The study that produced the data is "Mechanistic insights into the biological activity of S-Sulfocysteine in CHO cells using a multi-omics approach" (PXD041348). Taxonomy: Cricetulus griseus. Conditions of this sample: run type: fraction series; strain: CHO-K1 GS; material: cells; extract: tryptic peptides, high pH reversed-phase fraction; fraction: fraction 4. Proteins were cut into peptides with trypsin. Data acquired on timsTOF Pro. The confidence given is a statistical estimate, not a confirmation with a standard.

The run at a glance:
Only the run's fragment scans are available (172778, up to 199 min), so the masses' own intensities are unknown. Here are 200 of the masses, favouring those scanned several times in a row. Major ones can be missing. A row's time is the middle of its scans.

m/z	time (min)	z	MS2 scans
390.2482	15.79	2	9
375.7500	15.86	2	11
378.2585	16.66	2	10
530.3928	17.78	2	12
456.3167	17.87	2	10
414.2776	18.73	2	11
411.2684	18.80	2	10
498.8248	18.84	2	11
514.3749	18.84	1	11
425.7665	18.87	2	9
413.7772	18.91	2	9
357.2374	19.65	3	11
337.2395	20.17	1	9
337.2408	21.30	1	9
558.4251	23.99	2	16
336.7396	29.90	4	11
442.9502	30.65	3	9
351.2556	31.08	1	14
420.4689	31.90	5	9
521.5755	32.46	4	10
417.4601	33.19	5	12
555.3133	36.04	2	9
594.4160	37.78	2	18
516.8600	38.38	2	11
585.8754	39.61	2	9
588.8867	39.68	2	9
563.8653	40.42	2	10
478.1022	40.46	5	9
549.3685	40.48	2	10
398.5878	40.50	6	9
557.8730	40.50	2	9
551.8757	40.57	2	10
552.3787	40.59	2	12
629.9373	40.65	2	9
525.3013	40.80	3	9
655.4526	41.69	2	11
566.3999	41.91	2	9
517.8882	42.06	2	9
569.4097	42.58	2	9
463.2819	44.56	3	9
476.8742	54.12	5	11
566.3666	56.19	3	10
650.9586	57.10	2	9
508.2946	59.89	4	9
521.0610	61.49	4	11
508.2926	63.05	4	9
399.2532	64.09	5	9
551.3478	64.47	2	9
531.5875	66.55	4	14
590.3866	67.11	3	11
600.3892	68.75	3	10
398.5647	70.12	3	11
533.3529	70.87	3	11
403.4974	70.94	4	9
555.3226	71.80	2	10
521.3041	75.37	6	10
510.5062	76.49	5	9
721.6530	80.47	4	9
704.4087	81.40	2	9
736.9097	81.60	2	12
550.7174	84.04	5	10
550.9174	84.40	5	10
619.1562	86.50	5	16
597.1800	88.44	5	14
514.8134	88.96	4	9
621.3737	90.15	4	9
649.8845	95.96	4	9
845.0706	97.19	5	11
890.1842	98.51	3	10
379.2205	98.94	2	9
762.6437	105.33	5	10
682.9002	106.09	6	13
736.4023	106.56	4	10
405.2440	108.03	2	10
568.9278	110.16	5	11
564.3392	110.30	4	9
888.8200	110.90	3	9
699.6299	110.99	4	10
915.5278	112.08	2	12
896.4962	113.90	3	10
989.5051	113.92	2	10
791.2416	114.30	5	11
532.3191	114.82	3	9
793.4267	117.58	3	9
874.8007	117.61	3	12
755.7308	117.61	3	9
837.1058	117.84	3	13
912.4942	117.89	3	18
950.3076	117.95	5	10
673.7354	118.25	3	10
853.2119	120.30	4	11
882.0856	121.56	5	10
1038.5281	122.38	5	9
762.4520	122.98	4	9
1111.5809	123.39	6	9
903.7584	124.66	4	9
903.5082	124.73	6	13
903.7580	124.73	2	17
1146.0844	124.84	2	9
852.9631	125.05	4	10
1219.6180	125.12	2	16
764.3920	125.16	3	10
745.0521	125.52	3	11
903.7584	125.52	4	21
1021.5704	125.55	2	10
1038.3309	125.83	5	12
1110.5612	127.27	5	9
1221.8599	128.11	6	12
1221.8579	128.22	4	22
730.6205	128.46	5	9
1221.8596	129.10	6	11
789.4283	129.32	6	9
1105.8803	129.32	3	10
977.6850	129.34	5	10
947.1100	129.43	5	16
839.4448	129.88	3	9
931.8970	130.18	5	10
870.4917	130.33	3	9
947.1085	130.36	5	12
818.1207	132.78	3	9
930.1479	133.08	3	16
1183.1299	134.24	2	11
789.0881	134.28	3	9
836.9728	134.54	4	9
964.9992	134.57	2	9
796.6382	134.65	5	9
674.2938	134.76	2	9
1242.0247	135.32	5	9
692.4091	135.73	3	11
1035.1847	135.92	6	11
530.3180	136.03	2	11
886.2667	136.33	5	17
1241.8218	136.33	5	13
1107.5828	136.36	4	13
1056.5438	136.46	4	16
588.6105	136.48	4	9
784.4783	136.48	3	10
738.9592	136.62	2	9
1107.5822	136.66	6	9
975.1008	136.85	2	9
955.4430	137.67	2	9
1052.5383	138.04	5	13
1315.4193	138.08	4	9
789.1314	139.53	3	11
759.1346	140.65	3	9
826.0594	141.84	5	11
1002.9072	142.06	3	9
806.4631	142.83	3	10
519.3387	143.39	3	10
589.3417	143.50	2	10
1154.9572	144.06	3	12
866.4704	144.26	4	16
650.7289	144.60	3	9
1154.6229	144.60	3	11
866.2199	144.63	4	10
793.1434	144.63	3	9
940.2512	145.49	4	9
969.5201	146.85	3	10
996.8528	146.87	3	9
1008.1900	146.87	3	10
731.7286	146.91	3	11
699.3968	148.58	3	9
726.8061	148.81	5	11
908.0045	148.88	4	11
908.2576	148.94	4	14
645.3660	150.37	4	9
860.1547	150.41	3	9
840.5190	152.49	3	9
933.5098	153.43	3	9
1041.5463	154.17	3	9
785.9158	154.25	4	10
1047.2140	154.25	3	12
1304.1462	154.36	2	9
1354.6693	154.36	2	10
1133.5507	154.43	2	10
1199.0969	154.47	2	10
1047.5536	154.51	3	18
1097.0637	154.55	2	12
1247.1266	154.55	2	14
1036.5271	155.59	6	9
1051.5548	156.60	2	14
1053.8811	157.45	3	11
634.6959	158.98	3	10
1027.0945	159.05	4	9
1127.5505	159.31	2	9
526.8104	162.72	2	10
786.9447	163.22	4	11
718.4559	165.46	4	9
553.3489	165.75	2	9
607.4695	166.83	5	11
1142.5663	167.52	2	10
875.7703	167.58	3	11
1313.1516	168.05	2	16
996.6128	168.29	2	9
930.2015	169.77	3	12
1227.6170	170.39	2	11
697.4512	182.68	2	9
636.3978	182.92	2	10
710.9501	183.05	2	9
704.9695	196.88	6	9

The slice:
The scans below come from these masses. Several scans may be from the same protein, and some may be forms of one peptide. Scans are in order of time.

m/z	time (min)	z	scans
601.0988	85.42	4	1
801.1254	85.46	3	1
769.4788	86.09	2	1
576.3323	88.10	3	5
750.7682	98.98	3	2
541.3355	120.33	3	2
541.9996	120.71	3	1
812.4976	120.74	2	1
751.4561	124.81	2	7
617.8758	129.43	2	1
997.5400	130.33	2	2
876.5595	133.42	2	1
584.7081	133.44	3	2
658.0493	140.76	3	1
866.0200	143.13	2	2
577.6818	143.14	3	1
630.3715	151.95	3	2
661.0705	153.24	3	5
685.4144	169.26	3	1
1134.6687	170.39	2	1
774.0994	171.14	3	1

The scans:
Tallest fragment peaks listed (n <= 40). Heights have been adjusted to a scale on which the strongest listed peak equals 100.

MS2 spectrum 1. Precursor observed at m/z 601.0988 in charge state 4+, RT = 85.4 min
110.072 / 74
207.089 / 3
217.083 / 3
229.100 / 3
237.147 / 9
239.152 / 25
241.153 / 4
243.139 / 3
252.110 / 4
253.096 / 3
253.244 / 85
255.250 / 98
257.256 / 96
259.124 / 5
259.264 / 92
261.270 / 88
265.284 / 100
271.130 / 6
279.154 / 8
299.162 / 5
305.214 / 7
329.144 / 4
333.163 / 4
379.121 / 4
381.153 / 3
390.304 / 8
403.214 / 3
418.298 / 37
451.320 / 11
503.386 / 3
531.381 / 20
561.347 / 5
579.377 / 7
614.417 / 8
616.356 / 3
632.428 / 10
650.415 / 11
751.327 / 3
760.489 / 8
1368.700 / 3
Best hit: [TMTpro]-LITQTFNHHNQLAQK[TMTpro], probability 99%
Protein: Nuclear migration protein nudC (Nudc, A0A061IEW1)
Peak annotations: 110.07 = imm H, 305.21 = tag ion, 390.30 = a1, 418.30 = b1, 451.32 = y1, 503.39 = a2, 531.38 = b2, 579.38 = y2, 614.42 = b3-H2O, 632.43 = b3, 650.42 = y3, 760.49 = b4

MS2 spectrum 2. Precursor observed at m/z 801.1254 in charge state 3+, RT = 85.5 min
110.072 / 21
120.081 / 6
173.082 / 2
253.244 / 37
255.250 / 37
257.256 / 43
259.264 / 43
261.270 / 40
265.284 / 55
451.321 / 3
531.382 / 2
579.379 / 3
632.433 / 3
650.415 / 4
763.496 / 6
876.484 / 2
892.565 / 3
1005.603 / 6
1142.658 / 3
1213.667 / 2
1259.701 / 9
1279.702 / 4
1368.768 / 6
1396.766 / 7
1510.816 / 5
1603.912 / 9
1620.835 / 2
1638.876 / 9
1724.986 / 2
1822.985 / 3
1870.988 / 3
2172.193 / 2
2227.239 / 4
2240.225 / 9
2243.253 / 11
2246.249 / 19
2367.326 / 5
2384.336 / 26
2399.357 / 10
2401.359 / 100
Same neutral mass as scan 1, at another charge and at about the same time. Shared peaks include that scan's b2, b3, y1, y2 and y3.
Best hit: [TMTpro]-LITQTFNHHNQLAQK[TMTpro], probability 99%
Protein: Nuclear migration protein nudC (Nudc, A0A061IEW1)
Peak annotations: 110.07 = imm H, 120.08 = imm F, 451.32 = y1, 531.38 = b2, 579.38 = y2, 632.43 = b3, 650.42 = y3, 763.50 = y4, 876.48 = b12++, 1005.60 = y6, 1142.66 = y7, 1259.70 = b8, 1279.70 = y8, 1368.77 = a9, 1396.77 = b9, 1510.82 = b10, 1620.84 = b11-H2O, 1638.88 = b11, 1822.99 = b13, 1870.99 = y13, 2401.36 = parent

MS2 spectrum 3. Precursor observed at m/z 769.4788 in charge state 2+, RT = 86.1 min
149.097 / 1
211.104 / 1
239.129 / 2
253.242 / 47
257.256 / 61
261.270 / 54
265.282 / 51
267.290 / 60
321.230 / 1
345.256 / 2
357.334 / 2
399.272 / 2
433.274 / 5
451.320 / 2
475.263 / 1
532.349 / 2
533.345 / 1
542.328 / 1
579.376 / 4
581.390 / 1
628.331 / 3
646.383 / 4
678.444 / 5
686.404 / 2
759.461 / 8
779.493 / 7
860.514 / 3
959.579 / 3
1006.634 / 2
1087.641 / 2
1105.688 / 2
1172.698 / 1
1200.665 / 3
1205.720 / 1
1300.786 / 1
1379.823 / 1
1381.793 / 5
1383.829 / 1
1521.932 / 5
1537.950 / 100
Best hit: [TMTpro]-QVNITVQK[TMTpro], probability 90%
Protein: Very-long-chain (3R)-3-hydroxyacyl-CoA dehydratase (Hacd3, A0A8C2MJV0)
Peak annotations: 433.27 = b1, 451.32 = y1, 532.35 = b2, 579.38 = y2, 646.38 = b3, 678.44 = y3, 759.46 = b4, 779.49 = y4, 860.51 = b5, 959.58 = b6, 1006.63 = y6, 1087.64 = b7, 1105.69 = y7, 1537.95 = parent

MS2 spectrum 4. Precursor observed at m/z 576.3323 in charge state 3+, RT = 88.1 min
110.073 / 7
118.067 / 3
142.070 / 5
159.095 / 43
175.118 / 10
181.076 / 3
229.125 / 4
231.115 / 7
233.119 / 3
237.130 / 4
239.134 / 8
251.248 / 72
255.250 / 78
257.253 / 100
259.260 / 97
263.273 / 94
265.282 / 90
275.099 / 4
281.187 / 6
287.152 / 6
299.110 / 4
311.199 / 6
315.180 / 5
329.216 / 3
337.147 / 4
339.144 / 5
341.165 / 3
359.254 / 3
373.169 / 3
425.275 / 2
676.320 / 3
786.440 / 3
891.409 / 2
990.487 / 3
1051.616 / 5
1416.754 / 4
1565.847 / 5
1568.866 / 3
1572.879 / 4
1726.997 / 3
Best hit: [TMTpro]-K[TMTpro]VSQWWER, probability 90%
Protein: Very-long-chain (3R)-3-hydroxyacyl-CoA dehydratase (Hacd3, A0A8C2MJV0)
Peak annotations: 175.12 = y1, 676.32 = y4, 891.41 = y6, 990.49 = y7, 1727.00 = parent

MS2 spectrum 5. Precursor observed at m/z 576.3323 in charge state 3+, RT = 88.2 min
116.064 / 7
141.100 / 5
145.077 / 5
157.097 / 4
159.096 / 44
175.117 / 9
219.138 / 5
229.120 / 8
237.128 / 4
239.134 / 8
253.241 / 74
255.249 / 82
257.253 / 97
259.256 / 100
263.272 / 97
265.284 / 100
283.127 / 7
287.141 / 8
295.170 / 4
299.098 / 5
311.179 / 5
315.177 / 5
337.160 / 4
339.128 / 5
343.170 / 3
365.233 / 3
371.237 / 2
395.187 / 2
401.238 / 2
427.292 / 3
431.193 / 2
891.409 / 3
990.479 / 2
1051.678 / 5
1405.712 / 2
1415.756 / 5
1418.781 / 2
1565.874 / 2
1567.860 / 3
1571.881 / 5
Same precursor as scan 4 and at about the same time. Recurring here: scan 4's y1, y6 and y7.
Best hit: [TMTpro]-K[TMTpro]VSQWWER, probability 90%
Protein: Very-long-chain (3R)-3-hydroxyacyl-CoA dehydratase (Hacd3, A0A8C2MJV0)
Peak annotations: 175.12 = y1, 891.41 = y6, 990.48 = y7, 1051.68 = b4

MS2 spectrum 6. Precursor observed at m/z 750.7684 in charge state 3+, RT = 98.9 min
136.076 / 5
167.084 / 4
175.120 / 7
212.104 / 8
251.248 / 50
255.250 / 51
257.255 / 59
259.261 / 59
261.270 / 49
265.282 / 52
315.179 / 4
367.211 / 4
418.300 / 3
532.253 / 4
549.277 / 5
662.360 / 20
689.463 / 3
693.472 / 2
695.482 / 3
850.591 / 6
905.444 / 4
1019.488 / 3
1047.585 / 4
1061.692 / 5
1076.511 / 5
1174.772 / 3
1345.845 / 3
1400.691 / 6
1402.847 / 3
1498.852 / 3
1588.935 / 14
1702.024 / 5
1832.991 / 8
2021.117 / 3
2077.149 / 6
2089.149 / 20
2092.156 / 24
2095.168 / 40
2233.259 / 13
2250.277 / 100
Best hit: [TMTpro]-LK[TMTpro]PNLGNGADLPNYR, probability 99%
Protein: Nuclear migration protein nudC (Nudc, A0A061IEW1)
Peak annotations: 136.08 = imm Y, 175.12 = y1, 418.30 = b1, 532.25 = y4-NH3, 549.28 = y4, 662.36 = y5, 850.59 = b2, 905.44 = y8, 1019.49 = y9, 1061.69 = b4, 1076.51 = y10, 1174.77 = b5, 1345.85 = b7, 1400.69 = y13, 1402.85 = b8, 1588.94 = b10, 1702.02 = b11, 1832.99 = y14, 2250.28 = parent

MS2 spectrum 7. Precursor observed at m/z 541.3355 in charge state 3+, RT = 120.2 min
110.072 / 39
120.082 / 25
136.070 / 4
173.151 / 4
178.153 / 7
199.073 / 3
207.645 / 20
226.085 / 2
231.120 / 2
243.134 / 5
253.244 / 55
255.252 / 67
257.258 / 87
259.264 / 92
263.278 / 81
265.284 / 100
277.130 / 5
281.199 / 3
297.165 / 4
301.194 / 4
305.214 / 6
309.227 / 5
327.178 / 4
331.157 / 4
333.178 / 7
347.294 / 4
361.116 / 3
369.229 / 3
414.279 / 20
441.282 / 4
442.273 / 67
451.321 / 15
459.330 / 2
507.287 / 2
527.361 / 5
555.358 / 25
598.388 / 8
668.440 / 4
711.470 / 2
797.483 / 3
Best hit: [TMTpro]-HLLENLFK[TMTpro], probability 99%
Protein: Nicotinamide N-methyltransferase (Nnmt, G3I227)
Peak annotations: 110.07 = imm H, 120.08 = imm F, 305.21 = tag ion, 414.28 = a1, 442.27 = b1, 451.32 = y1, 527.36 = a2, 555.36 = b2, 598.39 = y2, 668.44 = b3, 711.47 = y3, 797.48 = b4

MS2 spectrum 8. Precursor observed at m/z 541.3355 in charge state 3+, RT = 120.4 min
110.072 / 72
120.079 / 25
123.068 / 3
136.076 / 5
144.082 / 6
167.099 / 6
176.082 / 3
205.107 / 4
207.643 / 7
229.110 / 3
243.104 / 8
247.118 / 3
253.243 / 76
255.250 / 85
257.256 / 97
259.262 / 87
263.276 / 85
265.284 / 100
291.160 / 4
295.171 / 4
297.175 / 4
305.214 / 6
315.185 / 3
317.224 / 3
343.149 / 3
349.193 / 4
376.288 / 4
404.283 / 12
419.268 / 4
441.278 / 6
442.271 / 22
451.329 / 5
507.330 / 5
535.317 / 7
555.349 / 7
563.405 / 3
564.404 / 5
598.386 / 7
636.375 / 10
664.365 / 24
Same precursor as scan 7 and at about the same time. The peaks in common include scan 7's b1, b2 and y2.
Best hit: [TMTpro]-HLLENLFK[TMTpro], probability 85%; alternatively something unlisted, probability 15%
Protein: Nicotinamide N-methyltransferase (Nnmt, G3I227)
Peak annotations: 110.07 = imm H, 120.08 = imm F, 305.21 = tag ion, 442.27 = b1, 555.35 = b2, 598.39 = y2

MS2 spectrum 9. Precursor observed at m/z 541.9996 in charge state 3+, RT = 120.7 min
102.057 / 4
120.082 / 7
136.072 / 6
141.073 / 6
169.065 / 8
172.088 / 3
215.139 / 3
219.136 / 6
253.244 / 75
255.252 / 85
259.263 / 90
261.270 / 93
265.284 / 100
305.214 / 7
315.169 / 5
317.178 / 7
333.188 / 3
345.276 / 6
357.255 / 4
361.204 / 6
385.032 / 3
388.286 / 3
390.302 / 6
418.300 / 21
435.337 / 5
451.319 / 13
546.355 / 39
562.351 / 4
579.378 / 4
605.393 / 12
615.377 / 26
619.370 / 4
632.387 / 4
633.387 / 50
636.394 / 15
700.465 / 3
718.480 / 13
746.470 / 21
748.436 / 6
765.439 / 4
Best hit: [TMTpro]-LQSLLEGQK[TMTpro], probability 99%
Protein: Aldehyde dehydrogenase (LOC100757658, A0A9J7GDZ1)
Peak annotations: 305.21 = tag ion, 390.30 = a1, 418.30 = b1, 451.32 = y1, 546.36 = b2, 562.35 = y2-NH3, 579.38 = y2, 605.39 = a3, 615.38 = b3-H2O, 619.37 = y3-NH3, 633.39 = b3, 636.39 = y3, 718.48 = a4, 746.47 = b4, 765.44 = y4

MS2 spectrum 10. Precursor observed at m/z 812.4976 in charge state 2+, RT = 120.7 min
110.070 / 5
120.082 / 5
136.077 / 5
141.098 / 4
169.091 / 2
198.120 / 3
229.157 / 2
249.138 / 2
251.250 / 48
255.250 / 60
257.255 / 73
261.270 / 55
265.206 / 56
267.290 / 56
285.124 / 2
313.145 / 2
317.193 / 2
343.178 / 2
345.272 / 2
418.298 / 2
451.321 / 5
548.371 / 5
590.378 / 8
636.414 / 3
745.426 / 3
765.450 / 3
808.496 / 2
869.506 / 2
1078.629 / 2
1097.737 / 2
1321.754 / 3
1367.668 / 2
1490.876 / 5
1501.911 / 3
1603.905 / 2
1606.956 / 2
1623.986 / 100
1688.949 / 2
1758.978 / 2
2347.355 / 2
Same neutral mass as scan 9, at another charge and at about the same time. Recurring here: scan 9's b1, y1 and y4.
Best hit: [TMTpro]-LQSLLEGQK[TMTpro], probability 90%
Protein: Aldehyde dehydrogenase (LOC100757658, A0A9J7GDZ1)
Peak annotations: 418.30 = b1, 451.32 = y1, 765.45 = y4, 1078.63 = y7, 1623.99 = parent

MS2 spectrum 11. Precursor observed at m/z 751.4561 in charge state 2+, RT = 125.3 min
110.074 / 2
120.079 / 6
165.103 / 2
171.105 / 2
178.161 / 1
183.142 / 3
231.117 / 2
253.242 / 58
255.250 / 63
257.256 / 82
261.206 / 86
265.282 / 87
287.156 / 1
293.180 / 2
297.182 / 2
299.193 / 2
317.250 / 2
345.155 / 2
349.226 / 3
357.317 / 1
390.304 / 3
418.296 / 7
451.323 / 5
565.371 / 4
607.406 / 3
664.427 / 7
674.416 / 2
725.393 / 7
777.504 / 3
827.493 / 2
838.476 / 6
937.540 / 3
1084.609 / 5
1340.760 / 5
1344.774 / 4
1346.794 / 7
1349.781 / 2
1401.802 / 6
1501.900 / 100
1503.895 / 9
Best hit: [TMTpro]-IFC[Carbamidomethyl]LGGVK[TMTpro], probability 90%
Protein: Nicotinamide N-methyltransferase (Nnmt, G3I227)
Peak annotations: 120.08 = imm F, 390.30 = a1, 418.30 = b1, 607.41 = y3, 664.43 = y4, 725.39 = b3, 777.50 = y5, 838.48 = b4, 937.54 = y6, 1084.61 = y7, 1501.90 = parent

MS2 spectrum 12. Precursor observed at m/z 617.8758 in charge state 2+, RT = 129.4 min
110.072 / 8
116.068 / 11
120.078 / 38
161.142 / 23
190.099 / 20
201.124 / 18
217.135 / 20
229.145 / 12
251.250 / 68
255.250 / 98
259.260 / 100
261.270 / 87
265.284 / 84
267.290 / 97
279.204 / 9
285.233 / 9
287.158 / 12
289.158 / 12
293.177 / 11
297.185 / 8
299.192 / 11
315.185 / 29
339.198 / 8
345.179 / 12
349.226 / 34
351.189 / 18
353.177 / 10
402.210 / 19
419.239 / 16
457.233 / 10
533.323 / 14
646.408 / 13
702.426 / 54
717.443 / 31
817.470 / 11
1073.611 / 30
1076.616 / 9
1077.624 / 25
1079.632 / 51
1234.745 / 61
Best hit: [TMTpro]-LDLAVPFR, probability 99%
Protein: Nuclear migration protein nudC (Nudc, A0A061IEW1)
Peak annotations: 120.08 = imm F, 402.21 = y3-NH3, 419.24 = y3, 533.32 = b2, 646.41 = b3, 702.43 = y6, 717.44 = b4, 1234.75 = parent

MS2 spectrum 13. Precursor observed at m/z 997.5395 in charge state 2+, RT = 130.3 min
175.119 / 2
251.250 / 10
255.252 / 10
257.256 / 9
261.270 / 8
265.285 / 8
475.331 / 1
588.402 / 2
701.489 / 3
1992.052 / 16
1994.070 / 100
Best hit: [TMTpro]-GILIPLC[Carbamidomethyl]ESGTC[Carbamidomethyl]TLR, probability 60%; alternatively something unlisted, probability 40%
Protein: Bystin (I79_024544, G3IKY8), if the peptide is right
Peak annotations: 175.12 = y1, 588.40 = b3, 701.49 = b4, 1994.07 = parent

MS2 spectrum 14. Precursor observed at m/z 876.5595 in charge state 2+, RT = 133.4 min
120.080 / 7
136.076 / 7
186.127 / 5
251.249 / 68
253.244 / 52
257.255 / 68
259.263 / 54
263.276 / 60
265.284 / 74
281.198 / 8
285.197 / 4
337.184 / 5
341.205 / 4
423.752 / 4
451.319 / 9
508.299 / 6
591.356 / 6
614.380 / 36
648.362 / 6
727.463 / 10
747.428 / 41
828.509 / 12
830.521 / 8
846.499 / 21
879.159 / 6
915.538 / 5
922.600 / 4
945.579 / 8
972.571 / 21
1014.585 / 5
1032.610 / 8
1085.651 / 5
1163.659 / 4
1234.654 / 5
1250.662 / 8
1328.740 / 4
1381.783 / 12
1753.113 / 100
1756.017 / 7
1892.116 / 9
Best hit: [TMTpro]-EAIIVGSIITK[TMTpro], probability 55%; alternatively something unlisted, probability 45%
Protein: Bystin (I79_024544, G3IKY8), if the peptide is right
Peak annotations: 451.32 = y1, 830.52 = b5, 922.60 = y6

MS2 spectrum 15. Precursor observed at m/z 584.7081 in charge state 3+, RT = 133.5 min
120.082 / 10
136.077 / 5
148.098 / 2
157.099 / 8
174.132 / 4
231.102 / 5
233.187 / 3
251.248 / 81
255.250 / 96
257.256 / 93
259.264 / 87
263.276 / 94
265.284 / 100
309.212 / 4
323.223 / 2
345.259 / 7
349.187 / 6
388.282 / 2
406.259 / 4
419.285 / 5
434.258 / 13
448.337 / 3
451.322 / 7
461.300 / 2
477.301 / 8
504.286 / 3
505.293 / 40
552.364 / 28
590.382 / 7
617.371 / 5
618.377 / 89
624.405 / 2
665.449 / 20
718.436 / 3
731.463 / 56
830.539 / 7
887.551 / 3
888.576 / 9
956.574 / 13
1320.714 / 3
Best hit: [TMTpro]-EAIIVGSIITK[TMTpro], probability 99%
Protein: Bystin (I79_024544, G3IKY8)
Peak annotations: 406.26 = a1, 434.26 = b1, 451.32 = y1, 477.30 = a2, 505.29 = b2, 552.36 = y2, 590.38 = a3, 618.38 = b3, 624.41 = y9++, 665.45 = y3, 731.46 = b4, 830.54 = b5, 887.55 = b6, 956.57 = b7-H2O

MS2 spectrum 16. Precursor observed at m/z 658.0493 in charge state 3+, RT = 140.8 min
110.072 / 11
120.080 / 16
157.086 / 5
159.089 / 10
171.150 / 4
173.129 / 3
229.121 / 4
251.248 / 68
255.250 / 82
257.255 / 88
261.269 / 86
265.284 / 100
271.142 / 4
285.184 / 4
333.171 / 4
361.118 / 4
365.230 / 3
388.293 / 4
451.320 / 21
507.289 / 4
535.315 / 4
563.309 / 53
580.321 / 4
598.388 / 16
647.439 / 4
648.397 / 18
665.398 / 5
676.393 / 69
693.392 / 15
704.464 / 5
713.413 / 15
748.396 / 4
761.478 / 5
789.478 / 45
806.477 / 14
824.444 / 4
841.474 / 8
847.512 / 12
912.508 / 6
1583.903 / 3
Best hit: [TMTpro]-GSNLLLSAAQDFK[TMTpro], probability 99%
Protein: Calcium activated nucleotidase 1 (Cant1, A0A8C2MGA9)
Peak annotations: 120.08 = imm F, 271.14 = internal-AAQ, 451.32 = y1, 535.32 = a3, 563.31 = b3, 598.39 = y2, 648.40 = a4, 676.39 = b4, 713.41 = y3, 761.48 = a5, 789.48 = b5, 824.44 = y4-NH3, 841.47 = y4, 912.51 = y5
Probably co-isolated: [TMTpro]-MSGLIVGSAFGPVK[TMTpro] (3+, m/z 657.72): 647.44 = y3, 693.39 = b4, 704.46 = y4, 806.48 = b5

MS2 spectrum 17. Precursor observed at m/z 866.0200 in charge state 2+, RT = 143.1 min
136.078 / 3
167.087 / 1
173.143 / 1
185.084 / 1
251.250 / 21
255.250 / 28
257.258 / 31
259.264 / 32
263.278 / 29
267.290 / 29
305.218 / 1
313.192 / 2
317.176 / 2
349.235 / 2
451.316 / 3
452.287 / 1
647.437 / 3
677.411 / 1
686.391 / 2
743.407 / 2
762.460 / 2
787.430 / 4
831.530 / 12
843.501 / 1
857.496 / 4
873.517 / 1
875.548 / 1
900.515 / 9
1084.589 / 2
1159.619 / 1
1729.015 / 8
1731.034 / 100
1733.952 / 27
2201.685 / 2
Best hit: [TMTpro]-FSFTLPSPVK[TMTpro], probability 90%
Protein: Very-long-chain (3R)-3-hydroxyacyl-CoA dehydratase (Hacd3, A0A8C2MJV0)
Peak annotations: 451.32 = y1, 452.29 = b1, 647.44 = y3, 686.39 = b3, 787.43 = b4, 831.53 = y5, 857.50 = parent-NH3++, 900.52 = b5, 1084.59 = b7, 1731.03 = parent

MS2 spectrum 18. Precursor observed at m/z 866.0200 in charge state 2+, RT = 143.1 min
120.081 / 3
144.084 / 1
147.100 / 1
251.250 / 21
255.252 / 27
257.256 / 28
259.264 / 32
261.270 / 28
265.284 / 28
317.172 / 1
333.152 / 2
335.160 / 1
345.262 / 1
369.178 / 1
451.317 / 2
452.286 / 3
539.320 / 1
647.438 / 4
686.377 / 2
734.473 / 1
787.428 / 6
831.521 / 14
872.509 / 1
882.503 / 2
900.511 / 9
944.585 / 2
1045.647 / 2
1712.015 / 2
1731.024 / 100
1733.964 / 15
Same precursor as scan 17 and at about the same time. Shared peaks include scan 17's b1, b3, b4, b5, y1, y3 and y5.
Best hit: [TMTpro]-FSFTLPSPVK[TMTpro], probability 90%
Protein: Very-long-chain (3R)-3-hydroxyacyl-CoA dehydratase (Hacd3, A0A8C2MJV0)
Peak annotations: 120.08 = imm F, 451.32 = y1, 452.29 = b1, 539.32 = b2, 647.44 = y3, 686.38 = b3, 734.47 = y4, 787.43 = b4, 831.52 = y5, 882.50 = b5-H2O, 900.51 = b5, 1045.65 = y7, 1731.02 = parent

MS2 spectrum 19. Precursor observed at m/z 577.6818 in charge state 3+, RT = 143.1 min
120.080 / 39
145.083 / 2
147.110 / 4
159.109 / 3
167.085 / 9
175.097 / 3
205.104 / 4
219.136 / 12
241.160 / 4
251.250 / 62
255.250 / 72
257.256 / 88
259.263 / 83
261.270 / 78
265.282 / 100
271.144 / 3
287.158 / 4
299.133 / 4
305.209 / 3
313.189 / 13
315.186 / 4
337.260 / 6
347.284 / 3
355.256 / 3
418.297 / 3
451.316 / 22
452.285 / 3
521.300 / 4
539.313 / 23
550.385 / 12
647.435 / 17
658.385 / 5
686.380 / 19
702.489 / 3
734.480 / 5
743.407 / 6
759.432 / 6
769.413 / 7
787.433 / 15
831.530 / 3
Same neutral mass as scan 17, in a different charge state and at about the same time. Recurring here: scan 17's b1, b3, b4, y1, y3 and y5.
Best hit: [TMTpro]-FSFTLPSPVK[TMTpro], probability 99%
Protein: Very-long-chain (3R)-3-hydroxyacyl-CoA dehydratase (Hacd3, A0A8C2MJV0)
Peak annotations: 120.08 = imm F, 451.32 = y1, 452.29 = b1, 521.30 = b2-H2O, 539.31 = b2, 550.39 = y2, 647.44 = y3, 658.39 = a3, 686.38 = b3, 734.48 = y4, 759.43 = a4, 769.41 = b4-H2O, 787.43 = b4, 831.53 = y5

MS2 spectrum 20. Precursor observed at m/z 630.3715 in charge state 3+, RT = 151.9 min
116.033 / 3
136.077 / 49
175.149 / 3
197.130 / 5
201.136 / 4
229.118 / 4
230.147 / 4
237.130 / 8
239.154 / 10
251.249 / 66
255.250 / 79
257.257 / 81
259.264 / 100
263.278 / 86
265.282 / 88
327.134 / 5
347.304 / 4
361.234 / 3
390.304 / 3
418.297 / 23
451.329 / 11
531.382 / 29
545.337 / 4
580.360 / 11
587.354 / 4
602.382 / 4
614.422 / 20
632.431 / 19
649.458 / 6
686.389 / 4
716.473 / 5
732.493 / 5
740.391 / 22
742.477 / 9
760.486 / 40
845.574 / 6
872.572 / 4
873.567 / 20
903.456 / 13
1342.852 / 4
Best hit: [TMTpro]-LLTQLLYC[Carbamidomethyl]EK[TMTpro], probability 99%
Protein: histidine--tRNA ligase (Hars2, A0A8C2LW71)
Peak annotations: 136.08 = imm Y, 390.30 = a1, 418.30 = b1, 531.38 = b2, 580.36 = y2, 614.42 = b3-H2O, 632.43 = b3, 732.49 = a4, 740.39 = y3, 742.48 = b4-H2O, 760.49 = b4, 845.57 = a5, 873.57 = b5, 903.46 = y4

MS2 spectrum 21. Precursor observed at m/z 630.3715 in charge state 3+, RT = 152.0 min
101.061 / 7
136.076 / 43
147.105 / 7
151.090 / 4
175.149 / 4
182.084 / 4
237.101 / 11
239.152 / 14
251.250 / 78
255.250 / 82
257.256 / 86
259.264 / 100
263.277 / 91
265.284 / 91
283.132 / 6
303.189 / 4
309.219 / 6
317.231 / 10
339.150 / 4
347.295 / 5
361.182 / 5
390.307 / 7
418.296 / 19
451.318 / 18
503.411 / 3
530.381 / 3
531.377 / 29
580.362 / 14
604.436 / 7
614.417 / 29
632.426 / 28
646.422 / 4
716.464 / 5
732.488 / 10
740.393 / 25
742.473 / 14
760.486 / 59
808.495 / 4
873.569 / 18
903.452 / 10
The same precursor as scan 20 and at about the same time. Shared peaks include scan 20's b1, b2, b3, b4, b5, y2, y3 and y4.
Best hit: [TMTpro]-LLTQLLYC[Carbamidomethyl]EK[TMTpro], probability 99%
Protein: histidine--tRNA ligase (Hars2, A0A8C2LW71)
Peak annotations: 136.08 = imm Y, 418.30 = b1, 451.32 = y1, 531.38 = b2, 580.36 = y2, 604.44 = a3, 614.42 = b3-H2O, 632.43 = b3, 732.49 = a4, 740.39 = y3, 742.47 = b4-H2O, 760.49 = b4, 873.57 = b5, 903.45 = y4

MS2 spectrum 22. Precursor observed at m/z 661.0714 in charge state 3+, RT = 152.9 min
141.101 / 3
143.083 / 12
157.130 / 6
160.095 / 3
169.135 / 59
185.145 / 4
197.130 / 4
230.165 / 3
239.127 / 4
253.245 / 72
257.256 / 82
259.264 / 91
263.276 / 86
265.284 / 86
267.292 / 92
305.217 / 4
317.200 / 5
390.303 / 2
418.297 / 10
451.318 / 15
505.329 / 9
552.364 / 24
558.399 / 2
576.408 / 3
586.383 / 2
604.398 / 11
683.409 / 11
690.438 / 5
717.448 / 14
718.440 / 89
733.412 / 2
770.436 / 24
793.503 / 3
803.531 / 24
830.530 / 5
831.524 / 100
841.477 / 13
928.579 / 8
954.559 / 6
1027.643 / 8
Best hit: [TMTpro]-ISVGGLPVLASMTK[TMTpro], probability 99%
Protein: Calcium activated nucleotidase 1 (Cant1, A0A8C2MGA9)
Peak annotations: 390.30 = a1, 418.30 = b1, 451.32 = y1, 505.33 = b2, 552.36 = y2, 576.41 = a3, 586.38 = b3-H2O, 604.40 = b3, 683.41 = y3, 718.44 = b5, 770.44 = y4, 803.53 = a6, 831.52 = b6, 841.48 = y5, 928.58 = b7, 954.56 = y6, 1027.64 = b8

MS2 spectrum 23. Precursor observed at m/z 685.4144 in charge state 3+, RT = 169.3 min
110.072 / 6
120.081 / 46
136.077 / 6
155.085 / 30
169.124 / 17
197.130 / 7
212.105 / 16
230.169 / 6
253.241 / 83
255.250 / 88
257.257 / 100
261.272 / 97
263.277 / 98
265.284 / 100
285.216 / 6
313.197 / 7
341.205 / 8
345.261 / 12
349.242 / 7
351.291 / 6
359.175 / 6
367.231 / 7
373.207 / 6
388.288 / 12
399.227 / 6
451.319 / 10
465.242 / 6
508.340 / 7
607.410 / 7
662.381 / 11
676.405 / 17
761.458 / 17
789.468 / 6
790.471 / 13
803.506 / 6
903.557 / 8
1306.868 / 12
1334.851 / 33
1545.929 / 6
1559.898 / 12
Best hit: [TMTpro]-NLGSLLK[TMTpro]PGGFLVM, probability 40%; alternatively something unlisted, probability 60%
Protein: Nicotinamide N-methyltransferase (Nnmt, G3I227), if the peptide is right
Peak annotations: 120.08 = imm F, 676.41 = b4, 789.47 = b5, 903.56 = b12++, 1306.87 = a7, 1334.85 = b7

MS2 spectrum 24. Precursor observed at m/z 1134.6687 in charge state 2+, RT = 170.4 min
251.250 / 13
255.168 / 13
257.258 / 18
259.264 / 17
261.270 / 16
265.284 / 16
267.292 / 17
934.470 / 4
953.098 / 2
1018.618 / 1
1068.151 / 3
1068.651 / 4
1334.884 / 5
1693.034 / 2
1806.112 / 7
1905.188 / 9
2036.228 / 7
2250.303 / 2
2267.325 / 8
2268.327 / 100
Best hit: [TMTpro]-NLGSLLK[TMTpro]PGGFLVMVD, probability 90%
Protein: Nicotinamide N-methyltransferase (Nnmt, G3I227)
Peak annotations: 934.47 = y9, 953.10 = b13++, 1018.62 = b14++, 1068.15 = b15++, 1068.65 = b15++ 13C, 1693.03 = b11, 1806.11 = b12, 1905.19 = b13, 2036.23 = b14, 2268.33 = parent

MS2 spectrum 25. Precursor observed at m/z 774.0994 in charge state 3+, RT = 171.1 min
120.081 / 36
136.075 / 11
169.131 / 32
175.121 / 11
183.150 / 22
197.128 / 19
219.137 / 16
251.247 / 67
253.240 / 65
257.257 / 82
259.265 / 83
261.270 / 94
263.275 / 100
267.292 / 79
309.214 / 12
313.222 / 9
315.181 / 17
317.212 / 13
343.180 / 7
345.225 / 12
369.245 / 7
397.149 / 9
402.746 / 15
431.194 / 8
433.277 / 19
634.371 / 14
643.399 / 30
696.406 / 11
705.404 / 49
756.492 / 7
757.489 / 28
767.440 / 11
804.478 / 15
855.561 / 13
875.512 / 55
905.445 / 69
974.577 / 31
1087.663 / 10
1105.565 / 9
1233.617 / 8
Best hit: [TMTpro]-LSEAVAVIQSIPVFNESGR, probability 99%
Protein: Very-long-chain (3R)-3-hydroxyacyl-CoA dehydratase (Hacd3, A0A8C2MJV0)
Peak annotations: 120.08 = imm F, 175.12 = y1, 634.37 = b3, 705.40 = b4, 804.48 = b5, 875.51 = b6, 905.45 = y8, 974.58 = b7, 1087.66 = b8, 1105.57 = y10, 1233.62 = y11

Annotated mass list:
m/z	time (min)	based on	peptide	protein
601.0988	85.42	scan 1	[TMTpro]-LITQTFNHHNQLAQK[TMTpro]	Nudc
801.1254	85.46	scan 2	[TMTpro]-LITQTFNHHNQLAQK[TMTpro]	Nudc
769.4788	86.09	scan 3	[TMTpro]-QVNITVQK[TMTpro]	Hacd3
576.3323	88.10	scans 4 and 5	[TMTpro]-K[TMTpro]VSQWWER	Hacd3
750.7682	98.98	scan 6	[TMTpro]-LK[TMTpro]PNLGNGADLPNYR	Nudc
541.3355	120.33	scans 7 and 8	[TMTpro]-HLLENLFK[TMTpro]	Nnmt
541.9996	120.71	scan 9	[TMTpro]-LQSLLEGQK[TMTpro]	Aldehyde dehydrogenase (A0A9J7GDZ1)
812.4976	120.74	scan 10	[TMTpro]-LQSLLEGQK[TMTpro]	Aldehyde dehydrogenase (A0A9J7GDZ1)
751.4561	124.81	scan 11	[TMTpro]-IFC[Carbamidomethyl]LGGVK[TMTpro]	Nnmt
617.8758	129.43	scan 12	[TMTpro]-LDLAVPFR	Nudc
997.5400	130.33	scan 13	[TMTpro]-GILIPLC[Carbamidomethyl]ESGTC[Carbamidomethyl]TLR (uncertain)	Bystin (G3IKY8), if the peptide is right
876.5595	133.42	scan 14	[TMTpro]-EAIIVGSIITK[TMTpro] (uncertain)	Bystin (G3IKY8), if the peptide is right
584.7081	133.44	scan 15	[TMTpro]-EAIIVGSIITK[TMTpro]	Bystin (G3IKY8)
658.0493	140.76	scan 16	[TMTpro]-GSNLLLSAAQDFK[TMTpro]	Cant1
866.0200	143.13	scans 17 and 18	[TMTpro]-FSFTLPSPVK[TMTpro]	Hacd3
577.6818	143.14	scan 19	[TMTpro]-FSFTLPSPVK[TMTpro]	Hacd3
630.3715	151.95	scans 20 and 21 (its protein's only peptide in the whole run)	[TMTpro]-LLTQLLYC[Carbamidomethyl]EK[TMTpro]	Hars2 (rests on one peptide)
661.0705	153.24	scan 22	[TMTpro]-ISVGGLPVLASMTK[TMTpro]	Cant1
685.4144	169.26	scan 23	[TMTpro]-NLGSLLK[TMTpro]PGGFLVM (only a guess)	Nnmt, if the peptide is right
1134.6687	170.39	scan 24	[TMTpro]-NLGSLLK[TMTpro]PGGFLVMVD	Nnmt
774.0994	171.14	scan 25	[TMTpro]-LSEAVAVIQSIPVFNESGR	Hacd3

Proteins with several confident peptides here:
- Scans 1, 2, 6 and 12: 3 peptides of Nuclear migration protein nudC (Nudc, A0A061IEW1). These scans cover residues 54-68, 159-173 and 181-188 of its 331 residues.
- Scans 3, 4, 5, 17, 18, 19 and 25: 4 peptides of Very-long-chain (3R)-3-hydroxyacyl-CoA dehydratase (Hacd3, A0A8C2MJV0). These scans cover residues 77-92 and 291-319 of its 362 residues.
- Scans 7, 8, 11 and 24: 3 peptides of Nicotinamide N-methyltransferase (Nnmt, G3I227). These scans cover residues 41-56 and 183-198 of its 265 residues. Scan 23 may belong here too.
- Scans 16 and 22: 2 peptides of Calcium activated nucleotidase 1 (Cant1, A0A8C2MGA9). These scans cover residues 20-33 and 349-361 of its 434 residues.